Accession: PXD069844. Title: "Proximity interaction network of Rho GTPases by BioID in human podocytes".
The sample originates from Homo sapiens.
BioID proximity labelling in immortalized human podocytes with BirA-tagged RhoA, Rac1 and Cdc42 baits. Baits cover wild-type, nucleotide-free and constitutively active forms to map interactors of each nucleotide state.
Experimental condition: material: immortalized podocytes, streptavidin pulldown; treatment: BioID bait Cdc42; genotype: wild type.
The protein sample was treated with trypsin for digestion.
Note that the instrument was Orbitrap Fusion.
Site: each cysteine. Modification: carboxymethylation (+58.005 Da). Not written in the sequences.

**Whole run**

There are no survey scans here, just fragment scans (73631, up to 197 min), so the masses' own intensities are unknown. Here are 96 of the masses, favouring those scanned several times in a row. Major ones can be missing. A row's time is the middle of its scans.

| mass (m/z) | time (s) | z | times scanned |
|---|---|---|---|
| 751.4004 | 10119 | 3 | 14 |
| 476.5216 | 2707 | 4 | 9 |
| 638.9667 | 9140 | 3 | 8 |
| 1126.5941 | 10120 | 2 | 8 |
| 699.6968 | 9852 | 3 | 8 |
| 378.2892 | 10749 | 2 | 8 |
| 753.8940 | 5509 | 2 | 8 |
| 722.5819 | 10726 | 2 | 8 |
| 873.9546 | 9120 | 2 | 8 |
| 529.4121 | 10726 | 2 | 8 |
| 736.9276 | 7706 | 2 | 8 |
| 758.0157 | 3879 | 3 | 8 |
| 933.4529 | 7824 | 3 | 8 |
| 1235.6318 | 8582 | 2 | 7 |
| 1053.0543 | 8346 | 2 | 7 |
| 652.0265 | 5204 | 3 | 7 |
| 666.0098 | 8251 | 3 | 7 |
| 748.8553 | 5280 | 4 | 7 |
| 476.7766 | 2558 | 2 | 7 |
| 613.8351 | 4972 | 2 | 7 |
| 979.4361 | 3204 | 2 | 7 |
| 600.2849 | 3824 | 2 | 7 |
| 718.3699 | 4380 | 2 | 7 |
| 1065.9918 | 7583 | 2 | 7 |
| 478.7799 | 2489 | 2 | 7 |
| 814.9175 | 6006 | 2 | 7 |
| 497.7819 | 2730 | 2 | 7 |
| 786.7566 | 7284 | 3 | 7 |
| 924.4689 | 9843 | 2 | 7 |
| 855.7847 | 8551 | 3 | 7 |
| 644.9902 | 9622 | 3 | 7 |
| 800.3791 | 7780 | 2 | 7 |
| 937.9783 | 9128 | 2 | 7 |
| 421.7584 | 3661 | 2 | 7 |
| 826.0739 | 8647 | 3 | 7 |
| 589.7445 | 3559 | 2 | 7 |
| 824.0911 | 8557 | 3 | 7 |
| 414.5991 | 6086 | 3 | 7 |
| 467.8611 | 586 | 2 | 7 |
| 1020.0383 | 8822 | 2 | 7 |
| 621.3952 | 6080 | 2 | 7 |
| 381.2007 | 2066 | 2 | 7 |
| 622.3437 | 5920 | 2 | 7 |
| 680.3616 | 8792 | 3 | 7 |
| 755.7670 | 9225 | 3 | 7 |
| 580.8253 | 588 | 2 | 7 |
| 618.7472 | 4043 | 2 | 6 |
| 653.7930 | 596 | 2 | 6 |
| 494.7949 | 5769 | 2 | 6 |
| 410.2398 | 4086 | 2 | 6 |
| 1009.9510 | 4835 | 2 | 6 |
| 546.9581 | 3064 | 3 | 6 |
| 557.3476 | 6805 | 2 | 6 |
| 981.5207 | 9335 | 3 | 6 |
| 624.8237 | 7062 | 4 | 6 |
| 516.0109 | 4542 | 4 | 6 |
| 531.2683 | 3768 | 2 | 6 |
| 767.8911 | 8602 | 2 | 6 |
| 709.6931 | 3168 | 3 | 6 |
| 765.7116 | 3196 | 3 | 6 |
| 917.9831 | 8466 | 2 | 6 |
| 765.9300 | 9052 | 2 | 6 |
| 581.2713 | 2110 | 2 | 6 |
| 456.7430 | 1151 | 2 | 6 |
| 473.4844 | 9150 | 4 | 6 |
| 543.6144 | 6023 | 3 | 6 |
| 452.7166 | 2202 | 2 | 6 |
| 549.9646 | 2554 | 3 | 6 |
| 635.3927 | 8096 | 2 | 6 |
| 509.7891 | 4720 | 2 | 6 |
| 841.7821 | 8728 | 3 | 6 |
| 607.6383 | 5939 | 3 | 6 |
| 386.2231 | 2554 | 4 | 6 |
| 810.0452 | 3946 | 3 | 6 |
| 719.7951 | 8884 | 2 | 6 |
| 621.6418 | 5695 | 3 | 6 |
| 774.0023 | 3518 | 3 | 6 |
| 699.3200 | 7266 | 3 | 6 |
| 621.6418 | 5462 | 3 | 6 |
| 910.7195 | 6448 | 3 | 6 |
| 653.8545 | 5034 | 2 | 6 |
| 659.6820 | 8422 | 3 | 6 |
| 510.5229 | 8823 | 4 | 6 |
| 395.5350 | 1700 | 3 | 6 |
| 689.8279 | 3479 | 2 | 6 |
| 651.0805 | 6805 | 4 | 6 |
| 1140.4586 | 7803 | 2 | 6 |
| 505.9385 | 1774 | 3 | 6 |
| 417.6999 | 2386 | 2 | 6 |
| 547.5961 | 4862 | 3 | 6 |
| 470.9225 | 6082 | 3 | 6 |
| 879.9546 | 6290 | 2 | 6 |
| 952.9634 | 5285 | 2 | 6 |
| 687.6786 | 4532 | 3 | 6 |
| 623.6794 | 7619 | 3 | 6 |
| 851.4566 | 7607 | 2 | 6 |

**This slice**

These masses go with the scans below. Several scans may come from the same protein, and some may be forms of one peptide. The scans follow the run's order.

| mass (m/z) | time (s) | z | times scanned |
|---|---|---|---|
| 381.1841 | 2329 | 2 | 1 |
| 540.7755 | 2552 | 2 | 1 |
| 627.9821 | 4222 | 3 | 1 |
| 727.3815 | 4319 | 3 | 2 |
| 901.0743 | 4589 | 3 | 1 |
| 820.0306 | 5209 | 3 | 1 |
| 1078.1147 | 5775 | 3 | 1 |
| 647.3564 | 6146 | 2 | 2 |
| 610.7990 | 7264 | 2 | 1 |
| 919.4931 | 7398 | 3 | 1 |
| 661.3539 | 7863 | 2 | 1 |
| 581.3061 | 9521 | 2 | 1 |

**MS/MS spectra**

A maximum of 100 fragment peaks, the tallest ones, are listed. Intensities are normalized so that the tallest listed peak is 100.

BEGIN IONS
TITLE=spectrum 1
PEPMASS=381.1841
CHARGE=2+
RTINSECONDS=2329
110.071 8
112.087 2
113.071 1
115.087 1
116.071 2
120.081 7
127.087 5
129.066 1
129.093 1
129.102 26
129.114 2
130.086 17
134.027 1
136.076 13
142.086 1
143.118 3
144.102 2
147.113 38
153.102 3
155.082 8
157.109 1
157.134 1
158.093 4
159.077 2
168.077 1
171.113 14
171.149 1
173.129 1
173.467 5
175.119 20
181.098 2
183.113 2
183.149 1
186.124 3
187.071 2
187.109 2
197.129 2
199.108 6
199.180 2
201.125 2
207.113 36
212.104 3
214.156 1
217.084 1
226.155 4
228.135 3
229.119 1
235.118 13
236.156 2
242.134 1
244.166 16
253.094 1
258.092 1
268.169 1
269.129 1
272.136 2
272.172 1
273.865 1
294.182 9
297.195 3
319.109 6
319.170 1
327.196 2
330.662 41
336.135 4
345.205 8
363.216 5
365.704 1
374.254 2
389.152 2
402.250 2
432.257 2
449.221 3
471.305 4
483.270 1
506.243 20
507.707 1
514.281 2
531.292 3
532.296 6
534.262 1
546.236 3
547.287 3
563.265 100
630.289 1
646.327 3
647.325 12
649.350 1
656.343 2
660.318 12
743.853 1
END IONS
Peak assignments: 175.119 y(1) +R | 336.135 y(2) +C | 449.221 y(3) +L | 506.243 y(4) +G | 563.265 y(5) +G | 660.318 y(6) +P | 330.662 y(6)++ | 199.108 b(2) +TP | 157.109 y(1)-H2O | 158.093 y(1)-NH3 | 319.109 y(2)-NH3 | 546.236 y(5)-NH3 | 181.098 b(2)-H2O | 171.113 a(2) | 228.135 a(3) | 127.087 int(PG-CO) | 155.082 int(PG) | 212.104 int(PGG) | 389.152 int(GGLC) | 112.087 imm R-NH3 | 129.114 imm R
Best hit: TPGGLCR, 0.99

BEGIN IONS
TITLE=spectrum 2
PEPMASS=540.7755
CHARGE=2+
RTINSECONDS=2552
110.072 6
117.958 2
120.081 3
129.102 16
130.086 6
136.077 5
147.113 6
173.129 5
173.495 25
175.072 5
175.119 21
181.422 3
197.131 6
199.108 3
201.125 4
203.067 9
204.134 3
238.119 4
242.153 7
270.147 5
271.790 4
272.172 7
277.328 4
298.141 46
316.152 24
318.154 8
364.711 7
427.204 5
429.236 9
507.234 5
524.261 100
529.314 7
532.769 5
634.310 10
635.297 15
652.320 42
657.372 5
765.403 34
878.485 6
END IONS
Peak assignments: 175.119 y(1) +R | 427.204 y(3) +HD | 524.261 y(4) +P | 652.320 y(5) +Q | 765.403 y(6) +I | 878.485 y(7) +L | 203.067 b(2) +DS | 316.152 b(3) +L | 429.236 b(4) +I | 507.234 y(4)-NH3 | 634.310 y(5)-H2O | 635.297 y(5)-NH3 | 318.154 y(5)-NH3++ | 298.141 b(3)-H2O | 175.072 a(2) | 173.129 int(SL-CO) | 201.125 int(SL) | 110.072 imm H
Best hit: DSLIQPHDR, 0.99

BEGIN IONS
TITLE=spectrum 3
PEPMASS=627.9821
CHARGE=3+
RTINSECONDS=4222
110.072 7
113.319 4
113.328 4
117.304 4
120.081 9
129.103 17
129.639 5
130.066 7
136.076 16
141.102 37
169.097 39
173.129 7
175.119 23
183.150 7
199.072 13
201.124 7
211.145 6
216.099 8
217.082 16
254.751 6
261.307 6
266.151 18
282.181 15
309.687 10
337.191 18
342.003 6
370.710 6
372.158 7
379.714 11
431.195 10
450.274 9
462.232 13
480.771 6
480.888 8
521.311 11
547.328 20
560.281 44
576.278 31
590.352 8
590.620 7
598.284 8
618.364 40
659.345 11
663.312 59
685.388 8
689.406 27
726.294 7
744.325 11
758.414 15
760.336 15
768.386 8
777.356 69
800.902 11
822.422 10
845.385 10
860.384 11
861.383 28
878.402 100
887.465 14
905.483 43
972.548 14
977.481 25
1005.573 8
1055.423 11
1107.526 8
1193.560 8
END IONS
Peak assignments: 175.119 y(1) +R | 462.232 y(4) +SAE | 576.278 y(5) +N | 663.312 y(6) +S | 777.356 y(7) +N | 878.402 y(8) +T | 977.481 y(9) +V | 1193.560 y(11) +SE | 169.097 b(2) +AP | 266.151 b(3) +P | 337.191 b(4) +A | 547.328 b(6) +PL | 618.364 b(7) +A | 689.406 b(8) +A | 905.483 b(10) +SE | 760.336 y(7)-NH3 | 860.384 y(8)-H2O | 861.383 y(8)-NH3 | 431.195 y(8)-NH3++ | 758.414 b(9)-H2O | 887.465 b(10)-H2O | 141.102 a(2) | 173.129 int(VT-CO) | 183.150 int(PL-CO) | 199.072 int(SE-H2O) | 201.124 int(VT) | 211.145 int(PL) | 216.099 int(TN) | 217.082 int(SE) | 282.181 int(APL) | 450.274 int(PAPLA) | 521.311 int(PAPLAA)
Best hit: APPAPLAASEVTNSNSAER, 0.98

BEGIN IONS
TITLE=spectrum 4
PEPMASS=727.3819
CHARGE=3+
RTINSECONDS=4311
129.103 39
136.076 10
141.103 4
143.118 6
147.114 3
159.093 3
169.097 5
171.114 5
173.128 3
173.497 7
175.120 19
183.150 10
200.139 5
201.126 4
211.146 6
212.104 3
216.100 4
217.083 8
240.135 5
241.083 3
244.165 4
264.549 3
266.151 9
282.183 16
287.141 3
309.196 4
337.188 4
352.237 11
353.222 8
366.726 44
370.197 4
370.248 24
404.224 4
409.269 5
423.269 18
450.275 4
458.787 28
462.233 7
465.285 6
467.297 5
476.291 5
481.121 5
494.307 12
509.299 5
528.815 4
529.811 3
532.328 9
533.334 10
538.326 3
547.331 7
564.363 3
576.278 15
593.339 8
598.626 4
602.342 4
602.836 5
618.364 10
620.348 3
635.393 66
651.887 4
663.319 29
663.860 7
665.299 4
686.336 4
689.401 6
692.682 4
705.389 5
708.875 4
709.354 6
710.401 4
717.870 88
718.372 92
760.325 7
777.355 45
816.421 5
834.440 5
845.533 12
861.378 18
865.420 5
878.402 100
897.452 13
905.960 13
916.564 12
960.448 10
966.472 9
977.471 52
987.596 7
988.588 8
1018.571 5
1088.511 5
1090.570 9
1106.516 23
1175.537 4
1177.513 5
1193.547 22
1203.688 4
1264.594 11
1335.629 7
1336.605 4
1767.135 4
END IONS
Compared with scan 3, this peptide measures about 298.20 Da heavier. Recurring here: that scan's y(1), y(4), y(5), y(7), y(8), y(9) and y(11). Moved by the same mass: that scan's b(2) to 467.297 (b(5) here), b(4) to 635.393 (b(7) here), b(6) to 845.533 (b(9) here), b(7) to 916.564 (b(10) here), b(8) to 987.596 (b(11) here).
Peak assignments: 175.120 y(1) +R | 462.233 y(4) +SAE | 576.278 y(5) +N | 777.355 y(7) +NS | 878.402 y(8) +T | 977.471 y(9) +V | 1106.516 y(10) +E | 1193.547 y(11) +S | 1264.594 y(12) +A | 1335.629 y(13) +A | 905.960 y(18)++ | 171.114 b(2) +GL | 370.248 b(4) +KA | 467.297 b(5) +P | 635.393 b(7) +PA | 366.726 b(8)++ +P | 845.533 b(9) +L | 423.269 b(9)++ | 916.564 b(10) +A | 458.787 b(10)++ | 987.596 b(11) +A | 494.307 b(11)++ | 1203.688 b(13) +SE | 602.342 b(13)++ | 651.887 b(14)++ +V | 287.141 y(2)-NH3 | 760.325 y(7)-NH3 | 861.378 y(8)-NH3 | 960.448 y(9)-NH3 | 1088.511 y(10)-H2O | 1175.537 y(11)-H2O | 897.452 y(18)-NH3++ | 282.183 b(3)-NH3 | 141.103 b(3)-H2O++ | 352.237 b(4)-H2O | 353.222 b(4)-NH3 | 450.275 b(5)-NH3 | 547.331 b(6)-NH3 | 618.364 b(7)-NH3 | 309.196 b(7)-H2O++ | 528.815 b(12)-H2O++ | 593.339 b(13)-H2O++ | 143.118 a(2) | 1090.570 precursor++ | 169.097 int(AP) | 173.128 int(VT-CO) | 183.150 int(PL-CO) | 200.139 int(KA) | 201.126 int(VT) | 211.146 int(PL) | 216.100 int(TN) | 217.083 int(SE) | 266.151 int(APP) | 337.188 int(APPA) | 476.291 int(PPAPL)
Best hit: GLKAPPAPLAASEVTNSNSAER, 0.99

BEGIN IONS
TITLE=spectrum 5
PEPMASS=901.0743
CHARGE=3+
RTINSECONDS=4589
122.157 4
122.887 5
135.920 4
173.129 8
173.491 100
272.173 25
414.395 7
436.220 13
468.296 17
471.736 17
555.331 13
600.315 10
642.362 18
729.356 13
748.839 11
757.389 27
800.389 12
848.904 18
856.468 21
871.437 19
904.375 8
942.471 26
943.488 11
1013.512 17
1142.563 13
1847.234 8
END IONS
Peak assignments: 272.173 y(2) +PR | 468.296 y(4) +PV | 555.331 y(5) +S | 642.362 y(6) +S | 757.389 y(7) +D | 856.468 y(8) +V | 600.315 b(5) | 729.356 b(6) +E | 800.389 b(7) +A | 871.437 b(8) +A | 436.220 b(8)++ | 942.471 b(9) +A | 471.736 b(9)++ | 1013.512 b(10) +A | 1142.563 b(11) +E
Best hit: SRNLEEAAAAEQGGGCDQVDSSPVPR, 0.99

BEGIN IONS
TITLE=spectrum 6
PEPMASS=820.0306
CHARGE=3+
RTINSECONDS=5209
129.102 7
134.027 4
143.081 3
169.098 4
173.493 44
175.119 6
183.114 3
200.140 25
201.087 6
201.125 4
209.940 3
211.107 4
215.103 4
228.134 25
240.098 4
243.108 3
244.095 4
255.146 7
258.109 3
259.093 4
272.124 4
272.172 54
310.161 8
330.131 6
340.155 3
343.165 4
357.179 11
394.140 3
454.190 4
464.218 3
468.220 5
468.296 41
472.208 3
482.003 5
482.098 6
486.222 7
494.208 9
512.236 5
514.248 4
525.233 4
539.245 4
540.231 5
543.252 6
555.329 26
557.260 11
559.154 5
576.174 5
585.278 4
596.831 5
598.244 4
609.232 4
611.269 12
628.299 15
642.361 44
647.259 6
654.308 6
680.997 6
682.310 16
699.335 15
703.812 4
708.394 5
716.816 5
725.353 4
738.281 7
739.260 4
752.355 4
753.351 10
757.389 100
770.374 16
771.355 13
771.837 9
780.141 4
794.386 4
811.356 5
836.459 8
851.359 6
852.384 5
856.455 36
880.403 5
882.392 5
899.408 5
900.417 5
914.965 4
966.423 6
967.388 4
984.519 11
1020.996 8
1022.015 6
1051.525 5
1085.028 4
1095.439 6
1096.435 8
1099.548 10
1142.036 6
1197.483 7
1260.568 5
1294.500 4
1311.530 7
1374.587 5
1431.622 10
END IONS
Against scan 5, the neutral mass is about 243.13 Da lighter. The peaks in common include scan 5's y(2), y(4), y(5), y(6), y(7) and y(8). Moved by the same mass: scan 5's b(5) to 357.179 (b(3) here), b(6) to 486.222 (b(4) here), b(7) to 557.260 (b(5) here), b(8) to 628.299 (b(6) here), b(9) to 699.335 (b(7) here).
Peak assignments: 175.119 y(1) +R | 272.172 y(2) +P | 468.296 y(4) +PV | 555.329 y(5) +S | 642.361 y(6) +S | 757.389 y(7) +D | 856.455 y(8) +V | 984.519 y(9) +Q | 1099.548 y(10) +D | 1260.568 y(11) +C | 1374.587 y(13) +GG | 1431.622 y(14) +G | 228.134 b(2) +NL | 357.179 b(3) +E | 486.222 b(4) +E | 557.260 b(5) +A | 628.299 b(6) +A | 699.335 b(7) +A | 770.374 b(8) +A | 899.408 b(9) +E | 255.146 y(2)-NH3 | 771.837 y(15)-NH3++ | 211.107 b(2)-NH3 | 340.155 b(3)-NH3 | 539.245 b(5)-H2O | 540.231 b(5)-NH3 | 611.269 b(6)-NH3 | 682.310 b(7)-NH3 | 752.355 b(8)-H2O | 753.351 b(8)-NH3 | 882.392 b(9)-NH3 | 200.140 a(2) | 143.081 int(AA) | 201.087 int(EA) | 215.103 int(VD) | 240.098 int(EQ-H2O) | 243.108 int(QGG) | 244.095 int(DQ) | 258.109 int(EQ) | 259.093 int(EE) | 272.124 int(EAA) | 330.131 int(EEA) | 343.165 int(DQV) | 900.417 b(9) 13C
Best hit: NLEEAAAAEQGGGCDQVDSSPVPR, 0.99

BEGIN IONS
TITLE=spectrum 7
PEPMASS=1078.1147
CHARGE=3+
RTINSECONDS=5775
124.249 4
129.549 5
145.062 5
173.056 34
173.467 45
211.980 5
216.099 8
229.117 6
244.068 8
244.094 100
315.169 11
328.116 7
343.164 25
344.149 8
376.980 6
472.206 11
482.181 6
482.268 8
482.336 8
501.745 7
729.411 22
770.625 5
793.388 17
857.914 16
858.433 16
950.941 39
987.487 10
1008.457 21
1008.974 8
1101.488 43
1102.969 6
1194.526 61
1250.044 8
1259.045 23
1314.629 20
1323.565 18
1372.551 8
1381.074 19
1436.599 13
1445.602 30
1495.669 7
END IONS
Peak assignments: 729.411 y(6) | 987.487 y(8) +EE | 1314.629 y(11) +PET | 793.388 y(13)++ +RD | 857.914 y(14)++ +E | 950.941 y(16)++ +GE | 1008.457 y(17)++ +D | 1101.488 y(19)++ +GE | 1194.526 y(21)++ +GE | 1259.045 y(22)++ +E | 1323.565 y(23)++ +E | 1381.074 y(24)++ +D | 1445.602 y(25)++ +E | 173.056 b(2) +DG | 244.094 b(3) +A | 343.164 b(4) +V | 472.206 b(5) +E | 1250.044 y(22)-H2O++ | 1372.551 y(24)-NH3++ | 1436.599 y(25)-H2O++ | 145.062 a(2) | 216.099 a(3) | 315.169 a(4) | 229.117 int(VE) | 344.149 int(VED)
Best hit: DGAVEDEEGEGEDGEERDPETEEPLWASR, 0.99

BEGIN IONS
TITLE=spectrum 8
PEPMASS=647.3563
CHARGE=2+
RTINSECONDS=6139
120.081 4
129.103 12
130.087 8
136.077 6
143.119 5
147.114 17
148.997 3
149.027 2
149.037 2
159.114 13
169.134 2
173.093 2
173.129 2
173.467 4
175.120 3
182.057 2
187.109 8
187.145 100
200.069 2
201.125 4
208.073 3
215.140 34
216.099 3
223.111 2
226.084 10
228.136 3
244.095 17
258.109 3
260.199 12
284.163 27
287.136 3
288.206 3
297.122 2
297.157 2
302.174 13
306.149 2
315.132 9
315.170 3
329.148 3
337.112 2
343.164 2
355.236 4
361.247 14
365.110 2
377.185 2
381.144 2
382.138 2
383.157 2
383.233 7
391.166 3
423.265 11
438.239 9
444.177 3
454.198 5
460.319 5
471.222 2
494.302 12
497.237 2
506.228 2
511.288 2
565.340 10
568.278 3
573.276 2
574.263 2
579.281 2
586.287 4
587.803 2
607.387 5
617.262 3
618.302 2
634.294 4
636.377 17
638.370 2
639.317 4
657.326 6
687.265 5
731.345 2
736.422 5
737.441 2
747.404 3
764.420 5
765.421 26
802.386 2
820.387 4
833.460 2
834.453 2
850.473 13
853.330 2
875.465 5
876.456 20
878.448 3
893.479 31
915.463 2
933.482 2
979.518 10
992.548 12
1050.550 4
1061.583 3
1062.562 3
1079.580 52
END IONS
Peak assignments: 147.114 y(1) +K | 260.199 y(2) +L | 423.265 y(3) +Y | 494.302 y(4) +A | 565.340 y(5) +A | 636.377 y(6) +A | 765.421 y(7) +E | 893.479 y(8) +Q | 992.548 y(9) +V | 1079.580 y(10) +S | 215.140 b(2) +TL | 302.174 b(3) +S | 129.103 y(1)-H2O | 130.087 y(1)-NH3 | 747.404 y(7)-H2O | 875.465 y(8)-H2O | 876.456 y(8)-NH3 | 438.239 y(8)-H2O++ | 1062.562 y(10)-NH3 | 284.163 b(3)-H2O | 383.233 b(4)-H2O | 511.288 b(5)-H2O | 187.145 a(2) | 159.114 int(SV-CO) | 173.129 int(LS-CO) | 187.109 int(SV) | 201.125 int(LS) | 228.136 int(VQ) | 258.109 int(QE) | 297.157 int(SVQ-H2O) | 306.149 int(AAY) | 315.170 int(SVQ) | 329.148 int(QEA) | 343.164 int(EAAA) | 377.185 int(AAAY) | 136.077 imm Y
Best hit: TLSVQEAAAYLK, 0.99

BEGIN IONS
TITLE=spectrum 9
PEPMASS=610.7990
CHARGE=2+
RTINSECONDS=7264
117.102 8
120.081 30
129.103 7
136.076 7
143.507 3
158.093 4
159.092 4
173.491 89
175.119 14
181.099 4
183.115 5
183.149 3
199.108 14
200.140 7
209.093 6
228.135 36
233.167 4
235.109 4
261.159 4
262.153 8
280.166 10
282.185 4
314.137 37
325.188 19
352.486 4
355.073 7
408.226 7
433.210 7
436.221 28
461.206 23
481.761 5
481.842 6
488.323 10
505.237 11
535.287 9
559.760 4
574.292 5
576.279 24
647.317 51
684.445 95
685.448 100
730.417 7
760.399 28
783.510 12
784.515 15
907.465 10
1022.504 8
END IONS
Peak assignments: 175.119 y(1) +R | 262.153 y(2) +S | 505.237 y(4) +NE | 576.279 y(5) +A | 647.317 y(6) +A | 760.399 y(7) +L | 907.465 y(8) +F | 1022.504 y(9) +D | 199.108 b(2) +[+27.9949]-AV | 314.137 b(3) +D | 461.206 b(4) +F | 574.292 b(5) +L | 158.093 y(1)-NH3 | 181.099 b(2)-H2O | 433.210 a(4) | 120.081 imm F
Best hit: [+27.9949]-AVDFLAANESR, 0.85

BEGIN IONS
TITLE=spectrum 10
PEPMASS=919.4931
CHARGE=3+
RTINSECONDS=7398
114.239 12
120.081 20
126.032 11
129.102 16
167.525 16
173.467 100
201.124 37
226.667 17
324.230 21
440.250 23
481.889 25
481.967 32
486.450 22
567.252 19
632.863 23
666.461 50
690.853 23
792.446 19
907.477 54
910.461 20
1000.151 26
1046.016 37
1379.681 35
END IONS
Peak assignments: 792.446 y(8) | 907.477 y(9) +D | 1046.016 y(20)++ | 666.461 b(6) | 129.102 y(1)-H2O | 324.230 int(PLL)
Best hit: KLTPLLPPPLTDM[+15.9949]DSTLDSSTGSLLK, 0.60

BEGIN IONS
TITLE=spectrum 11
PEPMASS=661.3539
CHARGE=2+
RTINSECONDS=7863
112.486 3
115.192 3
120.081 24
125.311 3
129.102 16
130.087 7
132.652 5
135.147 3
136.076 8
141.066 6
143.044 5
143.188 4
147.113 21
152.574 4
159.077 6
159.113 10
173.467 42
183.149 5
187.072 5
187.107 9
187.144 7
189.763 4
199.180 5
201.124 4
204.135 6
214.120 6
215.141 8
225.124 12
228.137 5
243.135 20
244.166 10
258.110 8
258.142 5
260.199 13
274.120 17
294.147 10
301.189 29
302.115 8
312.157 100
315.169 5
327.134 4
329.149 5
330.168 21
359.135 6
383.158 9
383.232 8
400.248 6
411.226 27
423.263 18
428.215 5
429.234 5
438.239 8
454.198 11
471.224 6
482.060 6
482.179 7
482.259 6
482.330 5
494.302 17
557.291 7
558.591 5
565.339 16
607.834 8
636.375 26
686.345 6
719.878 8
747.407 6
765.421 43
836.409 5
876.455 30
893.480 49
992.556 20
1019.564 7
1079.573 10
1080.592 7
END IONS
Compared with scan 8, the neutral mass is about 28.00 Da heavier. The peaks in common include scan 8's y(3), y(4), y(5), y(6), y(7), y(8), y(9) and y(10). Moved by the same mass: that scan's b(2) to 243.135, b(3) to 330.168.
Peak assignments: 147.113 y(1) +K | 260.199 y(2) +L | 423.263 y(3) +Y | 494.302 y(4) +A | 565.339 y(5) +A | 636.375 y(6) +A | 765.421 y(7) +E | 893.480 y(8) +Q | 992.556 y(9) +V | 1079.573 y(10) +S | 243.135 b(2) +[+27.9949]-TL | 330.168 b(3) +S | 429.234 b(4) +V | 557.291 b(5) +Q | 686.345 b(6) +E | 129.102 y(1)-H2O | 130.087 y(1)-NH3 | 747.407 y(7)-H2O | 876.455 y(8)-NH3 | 438.239 y(8)-H2O++ | 225.124 b(2)-H2O | 312.157 b(3)-H2O | 411.226 b(4)-H2O | 215.141 a(2) | 159.113 int(SV-CO) | 187.107 int(SV) | 201.124 int(LS) | 214.120 int(AAA) | 228.137 int(VQ) | 258.110 int(QE) | 315.169 int(SVQ) | 329.149 int(QEA) | 428.215 int(VQEA) | 136.076 imm Y
Best hit: [+27.9949]-TLSVQEAAAYLK, 0.90

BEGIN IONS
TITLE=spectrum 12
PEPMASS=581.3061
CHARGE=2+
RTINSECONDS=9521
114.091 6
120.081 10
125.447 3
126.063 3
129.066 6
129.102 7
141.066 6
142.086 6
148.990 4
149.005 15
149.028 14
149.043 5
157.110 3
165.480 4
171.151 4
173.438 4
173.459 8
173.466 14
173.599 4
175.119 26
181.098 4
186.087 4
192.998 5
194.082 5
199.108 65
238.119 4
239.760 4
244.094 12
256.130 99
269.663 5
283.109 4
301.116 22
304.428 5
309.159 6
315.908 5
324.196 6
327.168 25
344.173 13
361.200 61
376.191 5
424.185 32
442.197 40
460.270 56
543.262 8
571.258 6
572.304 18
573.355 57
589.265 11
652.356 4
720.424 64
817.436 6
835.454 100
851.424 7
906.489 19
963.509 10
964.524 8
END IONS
Peak assignments: 175.119 y(1) +R | 361.200 y(2) +W | 460.270 y(3) +V | 573.355 y(4) +L | 720.424 y(5) +F | 835.454 y(6) +D | 906.489 y(7) +A | 963.509 y(8) +G | 142.086 b(1) +[+27.9949]-I | 199.108 b(2) +G | 256.130 b(3) +G | 327.168 b(4) +A | 442.197 b(5) +D | 589.265 b(6) +F | 157.110 y(1)-H2O | 344.173 y(2)-NH3 | 817.436 y(6)-H2O | 181.098 b(2)-H2O | 238.119 b(3)-H2O | 309.159 b(4)-H2O | 424.185 b(5)-H2O | 571.258 b(6)-H2O | 114.091 a(1) | 572.304 precursor-H2O++ | 129.066 int(GA) | 186.087 int(GGA) | 244.094 int(GAD) | 301.116 int(GGAD) | 376.191 int(DFL) | 120.081 imm F
Best hit: [+27.9949]-IGGADFLVWR, 0.90

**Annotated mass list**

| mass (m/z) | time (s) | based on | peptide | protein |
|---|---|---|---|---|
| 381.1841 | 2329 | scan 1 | TPGGLCR | LEMD3 |
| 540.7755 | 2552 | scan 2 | DSLIQPHDR | LEMD3 |
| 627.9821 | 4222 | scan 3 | APPAPLAASEVTNSNSAER | LEMD3 |
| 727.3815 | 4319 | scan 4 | GLKAPPAPLAASEVTNSNSAER | LEMD3 |
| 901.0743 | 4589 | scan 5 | SRNLEEAAAAEQGGGCDQVDSSPVPR | LEMD3 |
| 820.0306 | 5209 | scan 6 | NLEEAAAAEQGGGCDQVDSSPVPR | LEMD3 |
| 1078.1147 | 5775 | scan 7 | DGAVEDEEGEGEDGEERDPETEEPLWASR | LEMD3 |
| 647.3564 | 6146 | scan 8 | TLSVQEAAAYLK | LEMD3 |
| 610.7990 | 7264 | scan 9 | [+27.9949]-AVDFLAANESR | LEMD3 |
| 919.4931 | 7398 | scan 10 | KLTPLLPPPLTDM[+15.9949]DSTLDSSTGSLLK (uncertain) | LEMD3, if the peptide is right |
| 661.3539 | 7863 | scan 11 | [+27.9949]-TLSVQEAAAYLK | LEMD3 |
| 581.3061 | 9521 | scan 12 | [+27.9949]-IGGADFLVWR | LEMD3 |

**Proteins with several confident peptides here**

- Scans 1, 2, 3, 4, 5, 6, 7, 8, 9, 11 and 12: 10 peptides of Inner nuclear membrane protein Man1 (LEMD3, Q9Y2U8). These scans cover residues 103-109, 169-190, 214-242, 331-356, 554-565, 701-709, 719-729 and 737-746 of its 911 residues. Scan 10 may belong here too.